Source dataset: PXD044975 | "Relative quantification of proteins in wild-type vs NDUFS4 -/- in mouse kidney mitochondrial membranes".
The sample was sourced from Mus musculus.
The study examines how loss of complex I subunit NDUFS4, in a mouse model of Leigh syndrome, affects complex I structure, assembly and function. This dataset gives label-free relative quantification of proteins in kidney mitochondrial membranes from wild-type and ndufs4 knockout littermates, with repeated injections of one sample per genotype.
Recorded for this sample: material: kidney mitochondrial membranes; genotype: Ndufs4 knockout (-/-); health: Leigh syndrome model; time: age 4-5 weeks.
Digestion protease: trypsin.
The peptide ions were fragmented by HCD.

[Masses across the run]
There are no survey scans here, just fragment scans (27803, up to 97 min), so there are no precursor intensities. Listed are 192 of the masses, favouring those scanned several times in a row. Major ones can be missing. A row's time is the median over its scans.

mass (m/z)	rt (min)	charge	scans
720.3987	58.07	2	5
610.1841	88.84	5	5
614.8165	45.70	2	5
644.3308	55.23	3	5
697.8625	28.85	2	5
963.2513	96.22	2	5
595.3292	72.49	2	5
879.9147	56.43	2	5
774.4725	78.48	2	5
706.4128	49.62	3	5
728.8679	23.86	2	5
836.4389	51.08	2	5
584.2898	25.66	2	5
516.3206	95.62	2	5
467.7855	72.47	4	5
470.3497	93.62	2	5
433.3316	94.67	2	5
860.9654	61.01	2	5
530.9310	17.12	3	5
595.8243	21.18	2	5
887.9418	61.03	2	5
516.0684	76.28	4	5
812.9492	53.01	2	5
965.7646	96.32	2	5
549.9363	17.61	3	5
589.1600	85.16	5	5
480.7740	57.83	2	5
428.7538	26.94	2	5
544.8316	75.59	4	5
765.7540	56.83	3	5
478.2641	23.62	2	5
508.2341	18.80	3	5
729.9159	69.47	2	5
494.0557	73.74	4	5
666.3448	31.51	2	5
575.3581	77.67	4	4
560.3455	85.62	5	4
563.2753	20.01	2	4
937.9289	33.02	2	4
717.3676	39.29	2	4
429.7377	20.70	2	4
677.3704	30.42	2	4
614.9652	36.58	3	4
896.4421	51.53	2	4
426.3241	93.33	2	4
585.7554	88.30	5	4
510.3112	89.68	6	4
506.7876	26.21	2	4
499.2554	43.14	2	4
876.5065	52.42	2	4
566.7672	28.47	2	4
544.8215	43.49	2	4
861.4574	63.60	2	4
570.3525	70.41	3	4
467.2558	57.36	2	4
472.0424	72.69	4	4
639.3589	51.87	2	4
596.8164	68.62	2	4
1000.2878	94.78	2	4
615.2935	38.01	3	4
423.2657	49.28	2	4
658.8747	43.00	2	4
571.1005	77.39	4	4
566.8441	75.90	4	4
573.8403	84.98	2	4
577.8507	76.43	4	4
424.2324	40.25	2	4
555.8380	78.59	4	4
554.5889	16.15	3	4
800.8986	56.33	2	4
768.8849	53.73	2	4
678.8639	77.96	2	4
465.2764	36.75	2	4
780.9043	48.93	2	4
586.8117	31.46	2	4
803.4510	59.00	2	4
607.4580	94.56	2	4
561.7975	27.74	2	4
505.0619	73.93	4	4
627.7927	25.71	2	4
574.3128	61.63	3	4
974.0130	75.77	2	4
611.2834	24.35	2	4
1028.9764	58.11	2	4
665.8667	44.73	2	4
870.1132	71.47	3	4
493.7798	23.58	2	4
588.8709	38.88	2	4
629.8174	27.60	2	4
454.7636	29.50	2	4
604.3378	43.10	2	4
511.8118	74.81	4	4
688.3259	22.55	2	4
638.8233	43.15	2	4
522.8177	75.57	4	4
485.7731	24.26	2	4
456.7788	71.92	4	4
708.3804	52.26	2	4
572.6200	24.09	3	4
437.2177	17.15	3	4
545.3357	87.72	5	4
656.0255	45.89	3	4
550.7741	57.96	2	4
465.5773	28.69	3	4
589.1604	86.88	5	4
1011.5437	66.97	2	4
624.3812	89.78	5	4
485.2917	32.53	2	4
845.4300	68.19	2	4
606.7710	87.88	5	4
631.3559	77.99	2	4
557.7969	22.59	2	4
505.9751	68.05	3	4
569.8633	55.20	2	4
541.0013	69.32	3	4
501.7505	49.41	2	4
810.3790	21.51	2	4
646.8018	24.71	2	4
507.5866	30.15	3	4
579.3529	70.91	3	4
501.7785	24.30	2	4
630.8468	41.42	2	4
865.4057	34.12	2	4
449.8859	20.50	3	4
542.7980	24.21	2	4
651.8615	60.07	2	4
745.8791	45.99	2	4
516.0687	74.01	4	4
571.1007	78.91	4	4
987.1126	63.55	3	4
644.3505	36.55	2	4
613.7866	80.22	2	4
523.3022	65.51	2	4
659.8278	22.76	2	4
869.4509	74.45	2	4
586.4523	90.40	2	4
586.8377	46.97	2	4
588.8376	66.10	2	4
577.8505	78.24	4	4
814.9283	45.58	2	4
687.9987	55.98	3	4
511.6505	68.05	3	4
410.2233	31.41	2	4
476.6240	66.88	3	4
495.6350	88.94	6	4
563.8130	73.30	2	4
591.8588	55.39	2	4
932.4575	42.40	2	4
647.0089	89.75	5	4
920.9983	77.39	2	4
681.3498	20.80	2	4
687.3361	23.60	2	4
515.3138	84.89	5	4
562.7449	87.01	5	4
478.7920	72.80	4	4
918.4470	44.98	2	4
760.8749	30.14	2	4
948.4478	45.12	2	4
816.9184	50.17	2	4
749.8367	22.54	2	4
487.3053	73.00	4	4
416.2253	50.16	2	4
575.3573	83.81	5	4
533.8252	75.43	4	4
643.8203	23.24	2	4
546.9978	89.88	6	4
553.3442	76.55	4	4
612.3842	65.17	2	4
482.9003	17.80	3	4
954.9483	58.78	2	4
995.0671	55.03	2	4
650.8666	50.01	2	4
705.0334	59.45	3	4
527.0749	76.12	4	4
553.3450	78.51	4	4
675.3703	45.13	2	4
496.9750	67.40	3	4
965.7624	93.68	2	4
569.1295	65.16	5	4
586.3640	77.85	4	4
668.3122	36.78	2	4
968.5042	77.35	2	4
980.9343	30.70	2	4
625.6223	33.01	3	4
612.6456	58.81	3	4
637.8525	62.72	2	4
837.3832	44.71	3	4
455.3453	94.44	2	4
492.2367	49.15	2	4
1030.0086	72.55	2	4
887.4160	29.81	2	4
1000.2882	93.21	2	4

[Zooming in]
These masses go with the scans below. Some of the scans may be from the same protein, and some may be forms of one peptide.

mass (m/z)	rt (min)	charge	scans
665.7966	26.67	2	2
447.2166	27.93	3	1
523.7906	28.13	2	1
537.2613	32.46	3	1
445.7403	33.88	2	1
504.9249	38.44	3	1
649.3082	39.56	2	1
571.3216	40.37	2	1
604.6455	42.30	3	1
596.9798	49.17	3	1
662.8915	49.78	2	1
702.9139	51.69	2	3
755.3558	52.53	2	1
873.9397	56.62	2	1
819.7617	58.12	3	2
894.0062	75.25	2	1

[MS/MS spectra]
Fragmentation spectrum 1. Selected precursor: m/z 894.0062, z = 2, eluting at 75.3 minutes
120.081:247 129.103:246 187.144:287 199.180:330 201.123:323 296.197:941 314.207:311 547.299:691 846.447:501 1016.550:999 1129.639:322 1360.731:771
Ions assigned: y4 547.30, y7 846.45, y9 1016.55, y10 1129.64, y13 1360.73, b2 201.12, b3 314.21, b3-H2O 296.20
Ranked matches:
* LSLLGSSLGLALDWVSR: 90%
Source protein: Low-density lipoprotein receptor-related protein 2 (Lrp2, A2ARV4)

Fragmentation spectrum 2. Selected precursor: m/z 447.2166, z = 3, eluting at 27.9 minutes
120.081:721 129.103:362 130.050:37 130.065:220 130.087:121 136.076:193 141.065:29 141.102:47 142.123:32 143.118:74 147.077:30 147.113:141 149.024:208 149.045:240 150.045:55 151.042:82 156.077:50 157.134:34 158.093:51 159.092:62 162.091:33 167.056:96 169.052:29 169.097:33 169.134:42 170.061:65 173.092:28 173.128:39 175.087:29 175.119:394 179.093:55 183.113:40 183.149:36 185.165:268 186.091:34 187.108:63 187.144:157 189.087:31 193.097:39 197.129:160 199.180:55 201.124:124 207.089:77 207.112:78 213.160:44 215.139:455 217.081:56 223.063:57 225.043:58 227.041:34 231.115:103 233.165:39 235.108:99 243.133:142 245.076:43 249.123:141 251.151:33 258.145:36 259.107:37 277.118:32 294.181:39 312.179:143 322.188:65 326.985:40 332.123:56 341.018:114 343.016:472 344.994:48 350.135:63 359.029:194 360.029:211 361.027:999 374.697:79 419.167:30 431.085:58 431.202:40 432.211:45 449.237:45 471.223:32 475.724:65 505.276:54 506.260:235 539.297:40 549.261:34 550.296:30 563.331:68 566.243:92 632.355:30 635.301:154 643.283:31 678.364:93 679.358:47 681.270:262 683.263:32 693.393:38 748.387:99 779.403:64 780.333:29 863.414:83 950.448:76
Ions assigned: y1 175.12, y2 312.18, y3 449.24, y4 506.26, y5 635.30, y6 748.39, y6++ 374.70, y7 863.41, y7++ 432.21, y8 950.45, y8++ 475.72, y9++ 549.26, b2 243.13, y1-NH3 158.09, a2 215.14, FSD-H2O internal 332.12, FSD internal 350.14, imm F 120.08
Ranked matches:
* IEFSDLEGHHR: 99%
Source protein: Low-density lipoprotein receptor-related protein 2 (Lrp2, A2ARV4)

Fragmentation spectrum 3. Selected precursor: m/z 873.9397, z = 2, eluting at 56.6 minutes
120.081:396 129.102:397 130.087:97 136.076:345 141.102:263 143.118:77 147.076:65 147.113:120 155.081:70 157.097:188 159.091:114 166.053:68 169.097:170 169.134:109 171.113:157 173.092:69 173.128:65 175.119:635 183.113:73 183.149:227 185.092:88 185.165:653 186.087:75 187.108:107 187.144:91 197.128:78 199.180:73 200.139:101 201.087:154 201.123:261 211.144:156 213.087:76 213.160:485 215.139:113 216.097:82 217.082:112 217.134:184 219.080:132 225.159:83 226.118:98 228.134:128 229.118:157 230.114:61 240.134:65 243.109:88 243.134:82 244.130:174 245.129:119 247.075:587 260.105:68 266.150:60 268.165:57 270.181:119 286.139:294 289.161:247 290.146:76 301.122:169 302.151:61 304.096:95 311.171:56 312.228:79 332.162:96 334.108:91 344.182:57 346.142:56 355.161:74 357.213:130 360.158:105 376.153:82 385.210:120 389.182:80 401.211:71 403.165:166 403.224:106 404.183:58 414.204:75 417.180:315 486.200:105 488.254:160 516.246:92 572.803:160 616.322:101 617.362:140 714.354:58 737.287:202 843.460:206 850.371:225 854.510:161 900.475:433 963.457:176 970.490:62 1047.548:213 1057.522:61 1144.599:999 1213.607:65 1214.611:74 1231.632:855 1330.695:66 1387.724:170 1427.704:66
Ions assigned: y1 175.12, y2 290.15, y5 617.36, y7 843.46, y8 900.48, y9 1047.55, y10 1144.60, y10++ 572.80, y11 1231.63, y11++ 616.32, y12 1330.70, y13 1387.72, b2 247.08, b3 360.16, b4 417.18, b5 516.25, y11-NH3 1214.61, a2 219.08, a3 332.16, a4 389.18, a5 488.25, GVS-H2O internal 226.12, GVS internal 244.13, IGV internal 270.18, DIG internal 286.14, PFG internal 302.15, ETI internal 344.18, IGVS internal 357.21, DIGV internal 385.21, imm F 120.08
Ranked matches:
* MDIGVSPFGPETIIDR: 99%
Source protein: Low-density lipoprotein receptor-related protein 2 (Lrp2, A2ARV4)

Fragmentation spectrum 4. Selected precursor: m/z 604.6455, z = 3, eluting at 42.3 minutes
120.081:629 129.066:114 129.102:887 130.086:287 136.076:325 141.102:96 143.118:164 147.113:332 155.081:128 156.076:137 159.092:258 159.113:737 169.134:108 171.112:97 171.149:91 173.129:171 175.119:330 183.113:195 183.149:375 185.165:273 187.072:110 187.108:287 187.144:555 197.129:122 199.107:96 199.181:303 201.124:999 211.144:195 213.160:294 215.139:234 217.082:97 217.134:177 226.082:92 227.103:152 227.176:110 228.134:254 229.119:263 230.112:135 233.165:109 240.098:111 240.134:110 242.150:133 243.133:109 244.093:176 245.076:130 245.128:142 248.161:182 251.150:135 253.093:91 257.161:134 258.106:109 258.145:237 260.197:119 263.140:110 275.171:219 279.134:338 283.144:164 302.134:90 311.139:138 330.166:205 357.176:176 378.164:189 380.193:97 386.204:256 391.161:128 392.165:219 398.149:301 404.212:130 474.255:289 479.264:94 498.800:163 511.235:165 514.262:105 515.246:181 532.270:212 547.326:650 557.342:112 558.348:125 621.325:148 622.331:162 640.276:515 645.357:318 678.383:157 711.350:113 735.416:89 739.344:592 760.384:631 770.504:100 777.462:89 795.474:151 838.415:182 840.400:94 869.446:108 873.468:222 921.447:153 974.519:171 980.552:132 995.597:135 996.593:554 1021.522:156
Ions assigned: y1 147.11, y2 275.17, y3 404.21, y4 532.27, y5 645.36, y6 760.38, y7 873.47, y8 974.52, b3 398.15, b4 511.24, b5 640.28, b6 739.34, b7 838.42, y1-H2O 129.10, y1-NH3 130.09, y2-H2O 257.16, y2-NH3 258.15, y3-H2O 386.20, y4-H2O 514.26, y4-NH3 515.25, b8-H2O 921.45, a6 711.35, TLD internal 330.17, DIQ internal 357.18, EHL internal 380.19, HLEV internal 479.26
Ranked matches:
* MEHLEVVTLDIQEQK: 99%
Source protein: Low-density lipoprotein receptor-related protein 2 (Lrp2, A2ARV4)

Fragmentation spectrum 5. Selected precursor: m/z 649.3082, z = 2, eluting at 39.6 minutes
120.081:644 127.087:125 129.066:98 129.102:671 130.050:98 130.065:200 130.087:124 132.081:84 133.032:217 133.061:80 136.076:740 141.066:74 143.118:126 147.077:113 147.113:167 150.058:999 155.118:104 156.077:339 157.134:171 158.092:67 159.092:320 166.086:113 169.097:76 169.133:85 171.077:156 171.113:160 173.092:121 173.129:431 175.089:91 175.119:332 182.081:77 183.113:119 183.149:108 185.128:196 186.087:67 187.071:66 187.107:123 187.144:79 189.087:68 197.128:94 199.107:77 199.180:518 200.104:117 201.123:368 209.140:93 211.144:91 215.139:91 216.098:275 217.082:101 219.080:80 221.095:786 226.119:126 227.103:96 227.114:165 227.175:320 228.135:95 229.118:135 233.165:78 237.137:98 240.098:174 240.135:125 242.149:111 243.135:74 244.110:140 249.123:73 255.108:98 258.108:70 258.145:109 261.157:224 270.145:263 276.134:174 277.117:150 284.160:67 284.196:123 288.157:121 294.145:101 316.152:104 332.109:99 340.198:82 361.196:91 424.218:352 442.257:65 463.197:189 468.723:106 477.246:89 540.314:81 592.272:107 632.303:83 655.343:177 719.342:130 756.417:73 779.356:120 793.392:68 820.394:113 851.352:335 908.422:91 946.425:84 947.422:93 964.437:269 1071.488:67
Ions assigned: y1 150.06, y2 221.10, b2 186.09, b4 477.25, b5 592.27, b8 851.35, b9 964.44, b9-H2O 946.43, a2 158.09, SDL internal 316.15, imm Y 136.08, b9-H2O iso1 947.42
Ranked matches:
* ANKYDGSDLIAM: 99%
Source protein: Low-density lipoprotein receptor-related protein 2 (Lrp2, A2ARV4)

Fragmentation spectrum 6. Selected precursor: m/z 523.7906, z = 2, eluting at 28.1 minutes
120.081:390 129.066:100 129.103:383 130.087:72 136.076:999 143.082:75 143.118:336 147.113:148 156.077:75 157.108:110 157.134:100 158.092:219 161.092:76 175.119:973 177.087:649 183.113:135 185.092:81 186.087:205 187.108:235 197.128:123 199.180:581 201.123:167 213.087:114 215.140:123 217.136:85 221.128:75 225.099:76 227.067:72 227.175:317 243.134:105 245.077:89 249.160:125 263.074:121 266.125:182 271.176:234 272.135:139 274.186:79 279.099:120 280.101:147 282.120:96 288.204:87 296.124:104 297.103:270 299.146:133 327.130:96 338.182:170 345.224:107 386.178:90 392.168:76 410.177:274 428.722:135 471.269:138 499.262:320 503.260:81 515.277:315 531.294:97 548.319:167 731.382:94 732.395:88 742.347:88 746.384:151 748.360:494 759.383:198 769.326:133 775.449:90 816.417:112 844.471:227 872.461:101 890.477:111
Ions assigned: y1 175.12, y2 288.20, y4 548.32, y6 775.45, y7 890.48, b2 272.14, b3 386.18, b4 499.26, b6 759.38, b7 872.46, y1-H2O 157.11, y1-NH3 158.09, y2-NH3 271.18, y4-NH3 531.29, b6-NH3 742.35, a4 471.27, a6 731.38, a7 844.47, precursor-NH3++ 515.28, imm Y 136.08
Ranked matches:
* RDNIPYLR: 99%
Source protein: Low-density lipoprotein receptor-related protein 2 (Lrp2, A2ARV4)

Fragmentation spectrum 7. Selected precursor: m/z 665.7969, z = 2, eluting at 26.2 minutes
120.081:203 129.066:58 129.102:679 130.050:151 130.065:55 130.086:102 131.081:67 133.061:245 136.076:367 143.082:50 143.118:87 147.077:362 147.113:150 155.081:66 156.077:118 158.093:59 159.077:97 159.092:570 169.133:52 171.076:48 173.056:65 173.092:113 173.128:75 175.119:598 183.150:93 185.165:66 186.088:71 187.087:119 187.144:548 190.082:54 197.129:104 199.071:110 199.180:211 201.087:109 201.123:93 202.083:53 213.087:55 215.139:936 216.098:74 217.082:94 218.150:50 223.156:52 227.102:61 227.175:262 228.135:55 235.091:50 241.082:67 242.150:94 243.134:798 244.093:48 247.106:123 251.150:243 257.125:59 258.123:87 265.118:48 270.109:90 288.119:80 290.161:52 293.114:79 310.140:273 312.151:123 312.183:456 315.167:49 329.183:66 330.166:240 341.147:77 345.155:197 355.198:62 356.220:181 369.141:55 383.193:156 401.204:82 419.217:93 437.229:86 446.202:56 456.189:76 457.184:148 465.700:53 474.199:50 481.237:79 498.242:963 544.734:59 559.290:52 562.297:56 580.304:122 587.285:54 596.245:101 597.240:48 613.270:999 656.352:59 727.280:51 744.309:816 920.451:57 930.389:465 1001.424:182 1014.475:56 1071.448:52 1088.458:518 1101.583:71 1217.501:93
Ions assigned: y1 175.12, y4 498.24, y5 613.27, y6 744.31, y7 930.39, y7++ 465.70, y8 1001.42, y9 1088.46, y9++ 544.73, y10 1217.50, b2 243.13, b3 330.17, b4 401.20, b5 587.29, y1-NH3 158.09, y5-NH3 596.25, y6-NH3 727.28, y7-NH3++ 457.18, b4-H2O 383.19, a2 215.14, a5 559.29, SA-CO internal 131.08, SA internal 159.08, N[+0.9840]G internal 173.06, ES-H2O internal 199.07, ES internal 217.08, AW internal 258.12, ESA-H2O internal 270.11, ESA internal 288.12, SAW internal 345.16, ESAW internal 474.20, imm W 159.09
Ranked matches:
* IESAWMN[+0.9840]GEHR: 99%
Source protein: Low-density lipoprotein receptor-related protein 2 (Lrp2, A2ARV4)

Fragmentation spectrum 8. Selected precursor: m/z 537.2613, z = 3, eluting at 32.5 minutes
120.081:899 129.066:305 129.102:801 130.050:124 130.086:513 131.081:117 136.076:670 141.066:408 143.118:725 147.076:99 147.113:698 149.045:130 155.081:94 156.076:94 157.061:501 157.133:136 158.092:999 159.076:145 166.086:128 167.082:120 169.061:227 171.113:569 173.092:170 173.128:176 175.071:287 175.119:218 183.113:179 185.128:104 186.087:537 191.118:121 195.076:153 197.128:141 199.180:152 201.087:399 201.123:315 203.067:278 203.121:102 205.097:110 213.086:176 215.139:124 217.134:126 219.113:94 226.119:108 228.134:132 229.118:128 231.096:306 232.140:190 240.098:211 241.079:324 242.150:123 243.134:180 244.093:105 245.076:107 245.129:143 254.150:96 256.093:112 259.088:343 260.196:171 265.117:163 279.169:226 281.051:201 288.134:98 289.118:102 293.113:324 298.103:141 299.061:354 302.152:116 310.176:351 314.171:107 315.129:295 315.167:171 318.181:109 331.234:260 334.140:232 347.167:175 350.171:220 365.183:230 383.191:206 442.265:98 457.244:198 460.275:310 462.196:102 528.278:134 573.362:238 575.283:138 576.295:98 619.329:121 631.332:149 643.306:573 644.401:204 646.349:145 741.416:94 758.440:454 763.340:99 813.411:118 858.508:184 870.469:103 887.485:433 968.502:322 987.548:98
Ions assigned: y1 147.11, y5 646.35, y7 858.51, y8 987.55, b2 203.07, y1-H2O 129.10, y1-NH3 130.09, y5-NH3++ 315.17, y10-NH3++ 631.33, a2 175.07, imm Y 136.08
Ranked matches:
* SDEQYEVIERVDK: 70%
* something unlisted: 30%
Source protein: Low-density lipoprotein receptor-related protein 2 (Lrp2, A2ARV4), if the peptide is right

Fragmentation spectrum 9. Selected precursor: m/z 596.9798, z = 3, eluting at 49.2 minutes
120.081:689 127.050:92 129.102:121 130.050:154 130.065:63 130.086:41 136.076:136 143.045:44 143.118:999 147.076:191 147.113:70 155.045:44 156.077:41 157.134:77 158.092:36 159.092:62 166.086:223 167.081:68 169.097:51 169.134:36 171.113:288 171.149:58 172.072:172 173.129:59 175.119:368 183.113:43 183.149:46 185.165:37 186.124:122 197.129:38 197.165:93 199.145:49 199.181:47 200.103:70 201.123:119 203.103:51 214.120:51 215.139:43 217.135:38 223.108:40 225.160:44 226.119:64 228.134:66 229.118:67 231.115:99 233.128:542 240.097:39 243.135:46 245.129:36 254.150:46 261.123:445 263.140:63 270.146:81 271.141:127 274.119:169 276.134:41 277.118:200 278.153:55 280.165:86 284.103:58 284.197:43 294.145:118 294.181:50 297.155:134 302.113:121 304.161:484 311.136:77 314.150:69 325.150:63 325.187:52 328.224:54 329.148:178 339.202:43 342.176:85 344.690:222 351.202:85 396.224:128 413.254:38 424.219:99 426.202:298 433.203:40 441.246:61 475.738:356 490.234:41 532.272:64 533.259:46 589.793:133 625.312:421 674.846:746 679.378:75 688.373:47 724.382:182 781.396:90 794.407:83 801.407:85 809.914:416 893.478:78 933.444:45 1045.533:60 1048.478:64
Ions assigned: y1 175.12, y2 304.16, y3 433.20, y4 532.27, y5 688.37, y5++ 344.69, y7++ 475.74, y9++ 589.79, y10++ 625.31, y11++ 674.85, y12++ 724.38, y13++ 781.40, y14++ 809.91, b2 171.11, b3 228.13, b4 342.18, b5 441.25, y1-NH3 158.09, y7-NH3 933.44, y8-NH3 1048.48, y14-NH3++ 801.41, b4-NH3 325.15, b5-NH3 424.22, a2 143.12, VV-CO internal 171.15, GN internal 172.07, NV-CO internal 186.12, VV internal 199.15, LD-CO internal 201.12, NV internal 214.12, LD internal 229.12, GNV internal 271.14, VAL internal 284.20, imm F 120.08
Ranked matches:
* GLGNVVALDFDRVEER: 99%
Source protein: Low-density lipoprotein receptor-related protein 2 (Lrp2, A2ARV4)

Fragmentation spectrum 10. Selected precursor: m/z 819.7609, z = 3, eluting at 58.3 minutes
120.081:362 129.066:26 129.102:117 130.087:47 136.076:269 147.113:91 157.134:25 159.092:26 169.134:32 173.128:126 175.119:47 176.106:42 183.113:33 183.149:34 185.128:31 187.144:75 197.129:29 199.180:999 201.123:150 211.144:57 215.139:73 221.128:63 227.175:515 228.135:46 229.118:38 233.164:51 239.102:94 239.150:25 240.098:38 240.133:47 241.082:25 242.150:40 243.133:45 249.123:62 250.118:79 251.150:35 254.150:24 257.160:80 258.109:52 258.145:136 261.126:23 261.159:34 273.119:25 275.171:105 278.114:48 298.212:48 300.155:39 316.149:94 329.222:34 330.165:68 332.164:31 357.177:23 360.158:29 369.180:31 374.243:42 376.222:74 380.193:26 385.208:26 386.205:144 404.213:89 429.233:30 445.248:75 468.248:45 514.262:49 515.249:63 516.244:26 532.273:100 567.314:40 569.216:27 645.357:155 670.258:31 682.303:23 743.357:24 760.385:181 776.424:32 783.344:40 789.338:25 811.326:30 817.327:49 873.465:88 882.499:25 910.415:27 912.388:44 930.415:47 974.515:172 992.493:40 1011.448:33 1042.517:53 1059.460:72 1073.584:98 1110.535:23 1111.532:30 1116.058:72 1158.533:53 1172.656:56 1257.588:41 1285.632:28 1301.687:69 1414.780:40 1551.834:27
Against scan 4, this peptide measures about 645.35 Da heavier. Recurring here: that scan's y1, y2, y3, y4, y5, y6, y7 and y8. Moved by the same mass: scan 4's b5 to 1285.63 (b11 here).
Ions assigned: y1 147.11, y2 275.17, y3 404.21, y4 532.27, y5 645.36, y6 760.39, y7 873.47, y8 974.52, y9 1073.58, y10 1172.66, y11 1301.69, y12 1414.78, y13 1551.83, y13++ 776.42, y18++ 1042.52, y19++ 1116.06, b2 227.18, b3 374.24, b11 1285.63, y1-H2O 129.10, y1-NH3 130.09, y2-H2O 257.16, y2-NH3 258.15, y3-H2O 386.21, y4-H2O 514.26, y4-NH3 515.25, y6-NH3 743.36, a2 199.18, VT-CO internal 173.13, VT-H2O internal 183.11, TL-CO internal 187.14, TL-H2O internal 197.13, VT internal 201.12, TL internal 215.14, FT-CO internal 221.13, EV internal 229.12, LF-CO internal 233.16, QE-H2O internal 240.10, IQ internal 242.15, LE internal 243.13, FT internal 249.12, HL internal 251.15, QE internal 258.11, LF internal 261.16, TGN internal 273.12, TLD internal 330.17, DIQ internal 357.18, EHL internal 380.19, EVVT internal 429.23, imm F 120.08
Ranked matches:
* ILFTGNMEHLEVVTLDIQEQK: 99%
Source protein: Low-density lipoprotein receptor-related protein 2 (Lrp2, A2ARV4)

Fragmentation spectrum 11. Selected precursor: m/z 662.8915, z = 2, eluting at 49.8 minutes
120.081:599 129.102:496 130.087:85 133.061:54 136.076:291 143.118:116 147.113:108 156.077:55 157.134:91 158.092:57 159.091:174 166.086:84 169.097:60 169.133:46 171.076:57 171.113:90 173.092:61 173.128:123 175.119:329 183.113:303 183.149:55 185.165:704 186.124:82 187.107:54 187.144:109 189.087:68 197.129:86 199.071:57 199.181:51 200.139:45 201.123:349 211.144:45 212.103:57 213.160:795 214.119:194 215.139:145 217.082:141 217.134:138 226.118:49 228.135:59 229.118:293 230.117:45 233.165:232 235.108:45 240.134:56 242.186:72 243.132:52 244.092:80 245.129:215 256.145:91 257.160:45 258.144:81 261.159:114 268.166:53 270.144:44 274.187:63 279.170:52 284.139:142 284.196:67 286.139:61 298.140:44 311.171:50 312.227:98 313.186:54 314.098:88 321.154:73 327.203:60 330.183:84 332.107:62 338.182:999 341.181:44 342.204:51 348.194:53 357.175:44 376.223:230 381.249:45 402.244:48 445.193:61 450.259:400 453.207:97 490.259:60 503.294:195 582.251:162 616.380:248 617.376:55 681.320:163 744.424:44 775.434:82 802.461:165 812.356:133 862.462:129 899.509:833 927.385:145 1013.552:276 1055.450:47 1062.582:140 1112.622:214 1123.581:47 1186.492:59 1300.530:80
Ions assigned: y1 175.12, y2 274.19, y3 402.24, y4 503.29, y5 616.38, y6 802.46, y7 899.51, y7++ 450.26, y8 1013.55, y9 1112.62, b2 213.16, b3 312.23, y1-NH3 158.09, y2-NH3 257.16, a2 185.17, VNP internal 311.17, VVN internal 313.19, imm W 159.09
Ranked matches:
* LVVNPWLTQVR: 99%
Source protein: Low-density lipoprotein receptor-related protein 2 (Lrp2, A2ARV4)

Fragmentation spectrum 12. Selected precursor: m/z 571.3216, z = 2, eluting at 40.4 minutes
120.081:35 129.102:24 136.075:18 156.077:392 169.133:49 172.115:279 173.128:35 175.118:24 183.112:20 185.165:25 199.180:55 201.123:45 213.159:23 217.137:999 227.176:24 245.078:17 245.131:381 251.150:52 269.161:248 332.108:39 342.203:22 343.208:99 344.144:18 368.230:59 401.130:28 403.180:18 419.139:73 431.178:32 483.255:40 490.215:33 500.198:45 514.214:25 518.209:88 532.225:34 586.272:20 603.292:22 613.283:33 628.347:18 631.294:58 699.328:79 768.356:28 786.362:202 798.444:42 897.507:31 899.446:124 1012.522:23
Ions assigned: y1 175.12, y3 343.21, y6 628.35, y8 798.44, y9 897.51, b2 245.13, a2 217.14, imm F 120.08
Ranked matches:
* FPVGIAVDPAR: 95%
Source protein: Low-density lipoprotein receptor-related protein 2 (Lrp2, A2ARV4)

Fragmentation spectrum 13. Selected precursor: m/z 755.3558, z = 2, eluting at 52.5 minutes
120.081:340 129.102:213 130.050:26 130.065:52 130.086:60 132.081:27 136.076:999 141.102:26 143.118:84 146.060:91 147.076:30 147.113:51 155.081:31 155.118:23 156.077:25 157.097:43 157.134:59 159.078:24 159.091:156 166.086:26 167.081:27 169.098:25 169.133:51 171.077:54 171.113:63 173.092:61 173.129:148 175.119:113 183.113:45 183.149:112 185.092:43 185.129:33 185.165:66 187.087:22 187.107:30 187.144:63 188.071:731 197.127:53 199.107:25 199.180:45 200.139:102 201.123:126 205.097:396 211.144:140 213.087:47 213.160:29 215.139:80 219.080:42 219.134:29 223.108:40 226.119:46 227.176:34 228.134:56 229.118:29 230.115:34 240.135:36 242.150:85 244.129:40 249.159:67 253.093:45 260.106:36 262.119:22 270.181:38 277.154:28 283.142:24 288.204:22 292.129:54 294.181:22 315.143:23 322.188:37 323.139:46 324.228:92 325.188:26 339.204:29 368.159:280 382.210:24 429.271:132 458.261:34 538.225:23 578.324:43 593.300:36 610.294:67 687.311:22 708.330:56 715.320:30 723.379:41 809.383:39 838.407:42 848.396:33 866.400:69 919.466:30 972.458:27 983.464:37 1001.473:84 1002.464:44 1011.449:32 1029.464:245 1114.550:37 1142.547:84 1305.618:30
Ions assigned: y1 205.10, y2 368.16, b2 171.11, b3 242.15, b6 593.30, b7 708.33, b8 809.38, b9 866.40, b10 1029.46, b11 1142.55, b12 1305.62, y1-H2O 187.09, b9-H2O 848.40, b10-H2O 1011.45, a2 143.12, a9 838.41, a10 1001.47, a11 1114.55, imm Y 136.08, imm W 159.09
Ranked matches:
* GLAVDHDTGYIYW: 99%
Source protein: Low-density lipoprotein receptor-related protein 2 (Lrp2, A2ARV4)

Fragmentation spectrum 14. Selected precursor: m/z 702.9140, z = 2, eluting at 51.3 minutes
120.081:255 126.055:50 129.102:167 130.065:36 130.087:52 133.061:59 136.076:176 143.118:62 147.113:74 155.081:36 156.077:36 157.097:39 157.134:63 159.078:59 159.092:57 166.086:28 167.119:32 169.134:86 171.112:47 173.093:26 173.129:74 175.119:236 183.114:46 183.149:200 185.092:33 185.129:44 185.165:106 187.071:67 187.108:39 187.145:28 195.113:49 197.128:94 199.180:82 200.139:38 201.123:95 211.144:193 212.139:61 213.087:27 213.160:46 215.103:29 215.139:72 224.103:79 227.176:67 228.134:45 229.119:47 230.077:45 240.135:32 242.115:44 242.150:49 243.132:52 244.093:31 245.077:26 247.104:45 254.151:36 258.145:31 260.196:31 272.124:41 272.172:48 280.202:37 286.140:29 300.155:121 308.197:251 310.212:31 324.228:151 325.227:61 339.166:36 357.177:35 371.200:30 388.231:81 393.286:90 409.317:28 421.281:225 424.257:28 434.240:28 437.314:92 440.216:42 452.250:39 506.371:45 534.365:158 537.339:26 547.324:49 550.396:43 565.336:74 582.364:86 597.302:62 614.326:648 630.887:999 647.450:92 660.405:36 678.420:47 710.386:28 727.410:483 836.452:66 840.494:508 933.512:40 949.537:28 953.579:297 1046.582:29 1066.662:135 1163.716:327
Ions assigned: y1 175.12, y3 388.23, y5 614.33, y6 727.41, y7 840.49, y8 953.58, y9 1066.66, y10 1163.72, y10++ 582.36, y11++ 630.89, b3 242.12, b4 339.17, b5 452.25, b6 565.34, b7 678.42, y3-NH3 371.20, y5-NH3 597.30, y6-NH3 710.39, b3-H2O 224.10, b5-H2O 434.24, b6-H2O 547.32, b7-H2O 660.41, a5 424.26, a6 537.34, SP-CO internal 157.10, PP-CO internal 167.12, PL-CO internal 183.15, SP internal 185.09, PP internal 195.11, LL-CO internal 199.18, PL internal 211.14, LL internal 227.18, EN internal 244.09, PPL internal 308.20, PLL internal 324.23, PPLL internal 421.28, PLLL internal 437.31, PENV internal 440.22, PPLLL internal 534.37, PLLLL internal 550.40, PPLLLL internal 647.45
Ranked matches:
* GSPPLLLLPENVR: 99%
Source protein: Low-density lipoprotein receptor-related protein 2 (Lrp2, A2ARV4)

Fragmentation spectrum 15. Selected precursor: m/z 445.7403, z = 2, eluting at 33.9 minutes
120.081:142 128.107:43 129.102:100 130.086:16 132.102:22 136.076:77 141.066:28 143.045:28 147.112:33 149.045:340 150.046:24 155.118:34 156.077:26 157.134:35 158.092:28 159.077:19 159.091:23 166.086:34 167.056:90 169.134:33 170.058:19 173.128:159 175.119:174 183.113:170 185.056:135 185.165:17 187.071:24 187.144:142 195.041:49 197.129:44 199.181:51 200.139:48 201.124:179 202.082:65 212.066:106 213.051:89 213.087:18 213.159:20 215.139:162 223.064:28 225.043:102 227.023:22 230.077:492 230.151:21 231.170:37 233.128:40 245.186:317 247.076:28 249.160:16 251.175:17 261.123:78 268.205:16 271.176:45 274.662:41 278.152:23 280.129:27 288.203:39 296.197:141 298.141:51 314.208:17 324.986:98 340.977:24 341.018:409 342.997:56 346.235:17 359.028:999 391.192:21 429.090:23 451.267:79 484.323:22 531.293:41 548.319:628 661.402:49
Compared with scan 6, this peptide measures about 156.10 Da lighter. Recurring here: scan 6's y1, y2 and y4. Moved by the same mass: that scan's b3 to 230.08 (b2 here).
Ions assigned: y1 175.12, y2 288.20, y3 451.27, y4 548.32, y4++ 274.66, y5 661.40, b2 230.08, y1-NH3 158.09, y2-NH3 271.18, y4-NH3 531.29, b2-H2O 212.07, b2-NH3 213.05, a2 202.08, imm Y 136.08
Ranked matches:
* DNIPYLR: 95%
Source protein: Low-density lipoprotein receptor-related protein 2 (Lrp2, A2ARV4)

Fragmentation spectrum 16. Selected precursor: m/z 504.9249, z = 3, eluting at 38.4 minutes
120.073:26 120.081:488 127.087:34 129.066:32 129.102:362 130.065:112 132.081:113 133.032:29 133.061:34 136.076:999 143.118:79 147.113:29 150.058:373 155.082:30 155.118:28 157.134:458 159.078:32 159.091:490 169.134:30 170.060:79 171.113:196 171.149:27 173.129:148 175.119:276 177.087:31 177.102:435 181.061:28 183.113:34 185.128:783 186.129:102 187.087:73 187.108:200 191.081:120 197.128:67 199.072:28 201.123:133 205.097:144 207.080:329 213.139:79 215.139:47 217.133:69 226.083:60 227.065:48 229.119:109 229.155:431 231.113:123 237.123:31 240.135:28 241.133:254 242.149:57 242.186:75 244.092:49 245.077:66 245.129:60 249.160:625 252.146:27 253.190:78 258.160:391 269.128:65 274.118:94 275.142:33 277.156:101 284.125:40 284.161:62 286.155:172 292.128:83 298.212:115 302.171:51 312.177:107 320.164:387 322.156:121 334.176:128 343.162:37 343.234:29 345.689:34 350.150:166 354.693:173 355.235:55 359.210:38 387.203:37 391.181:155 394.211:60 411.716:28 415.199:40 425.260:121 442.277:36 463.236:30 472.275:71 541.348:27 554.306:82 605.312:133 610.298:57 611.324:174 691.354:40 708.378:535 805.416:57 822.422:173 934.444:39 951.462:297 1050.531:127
Ions assigned: y1 175.12, y2 312.18, y3 425.26, y4 554.31, y5 611.32, y6 708.38, y6++ 354.69, y7 822.42, y7++ 411.72, y8 951.46, y9 1050.53, b2 277.16, b3 463.24, b5 691.35, y6-H2O++ 345.69, y8-NH3 934.44, y10-NH3++ 610.30, a2 249.16, PGE internal 284.13, VEN internal 343.16, WVE internal 415.20, imm Y 136.08, imm W 159.09
Ranked matches:
* IYWVENPGEIHR: 99%
Source protein: Low-density lipoprotein receptor-related protein 2 (Lrp2, A2ARV4)

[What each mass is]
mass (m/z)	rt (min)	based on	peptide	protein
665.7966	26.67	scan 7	IESAWMN[+0.9840]GEHR	Lrp2
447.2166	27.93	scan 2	IEFSDLEGHHR	Lrp2
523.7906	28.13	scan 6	RDNIPYLR	Lrp2
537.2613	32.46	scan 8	SDEQYEVIERVDK (uncertain)	Lrp2, if the peptide is right
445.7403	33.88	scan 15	DNIPYLR	Lrp2
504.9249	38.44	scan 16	IYWVENPGEIHR	Lrp2
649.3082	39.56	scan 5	ANKYDGSDLIAM	Lrp2
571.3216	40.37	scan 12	FPVGIAVDPAR	Lrp2
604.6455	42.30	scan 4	MEHLEVVTLDIQEQK	Lrp2
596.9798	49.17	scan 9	GLGNVVALDFDRVEER	Lrp2
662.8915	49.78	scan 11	LVVNPWLTQVR	Lrp2
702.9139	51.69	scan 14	GSPPLLLLPENVR	Lrp2
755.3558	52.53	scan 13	GLAVDHDTGYIYW	Lrp2
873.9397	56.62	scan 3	MDIGVSPFGPETIIDR	Lrp2
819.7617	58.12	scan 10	ILFTGNMEHLEVVTLDIQEQK	Lrp2
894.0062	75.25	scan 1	LSLLGSSLGLALDWVSR	Lrp2

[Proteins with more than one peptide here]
- Scans 1, 2, 3, 4, 5, 6, 7, 9, 10, 11, 12, 13, 14, 15 and 16: 15 peptides of Low-density lipoprotein receptor-related protein 2 (Lrp2, A2ARV4). These scans cover residues 1793-1804, 1818-1834, 1873-1883, 1913-1933, 1999-2006, 2239-2251, 2619-2630, 3227-3242, 3391-3401, 4053-4065, 4212-4222, 4311-4321 and 4488-4503 of its 4660 residues. Scan 8 may belong here too.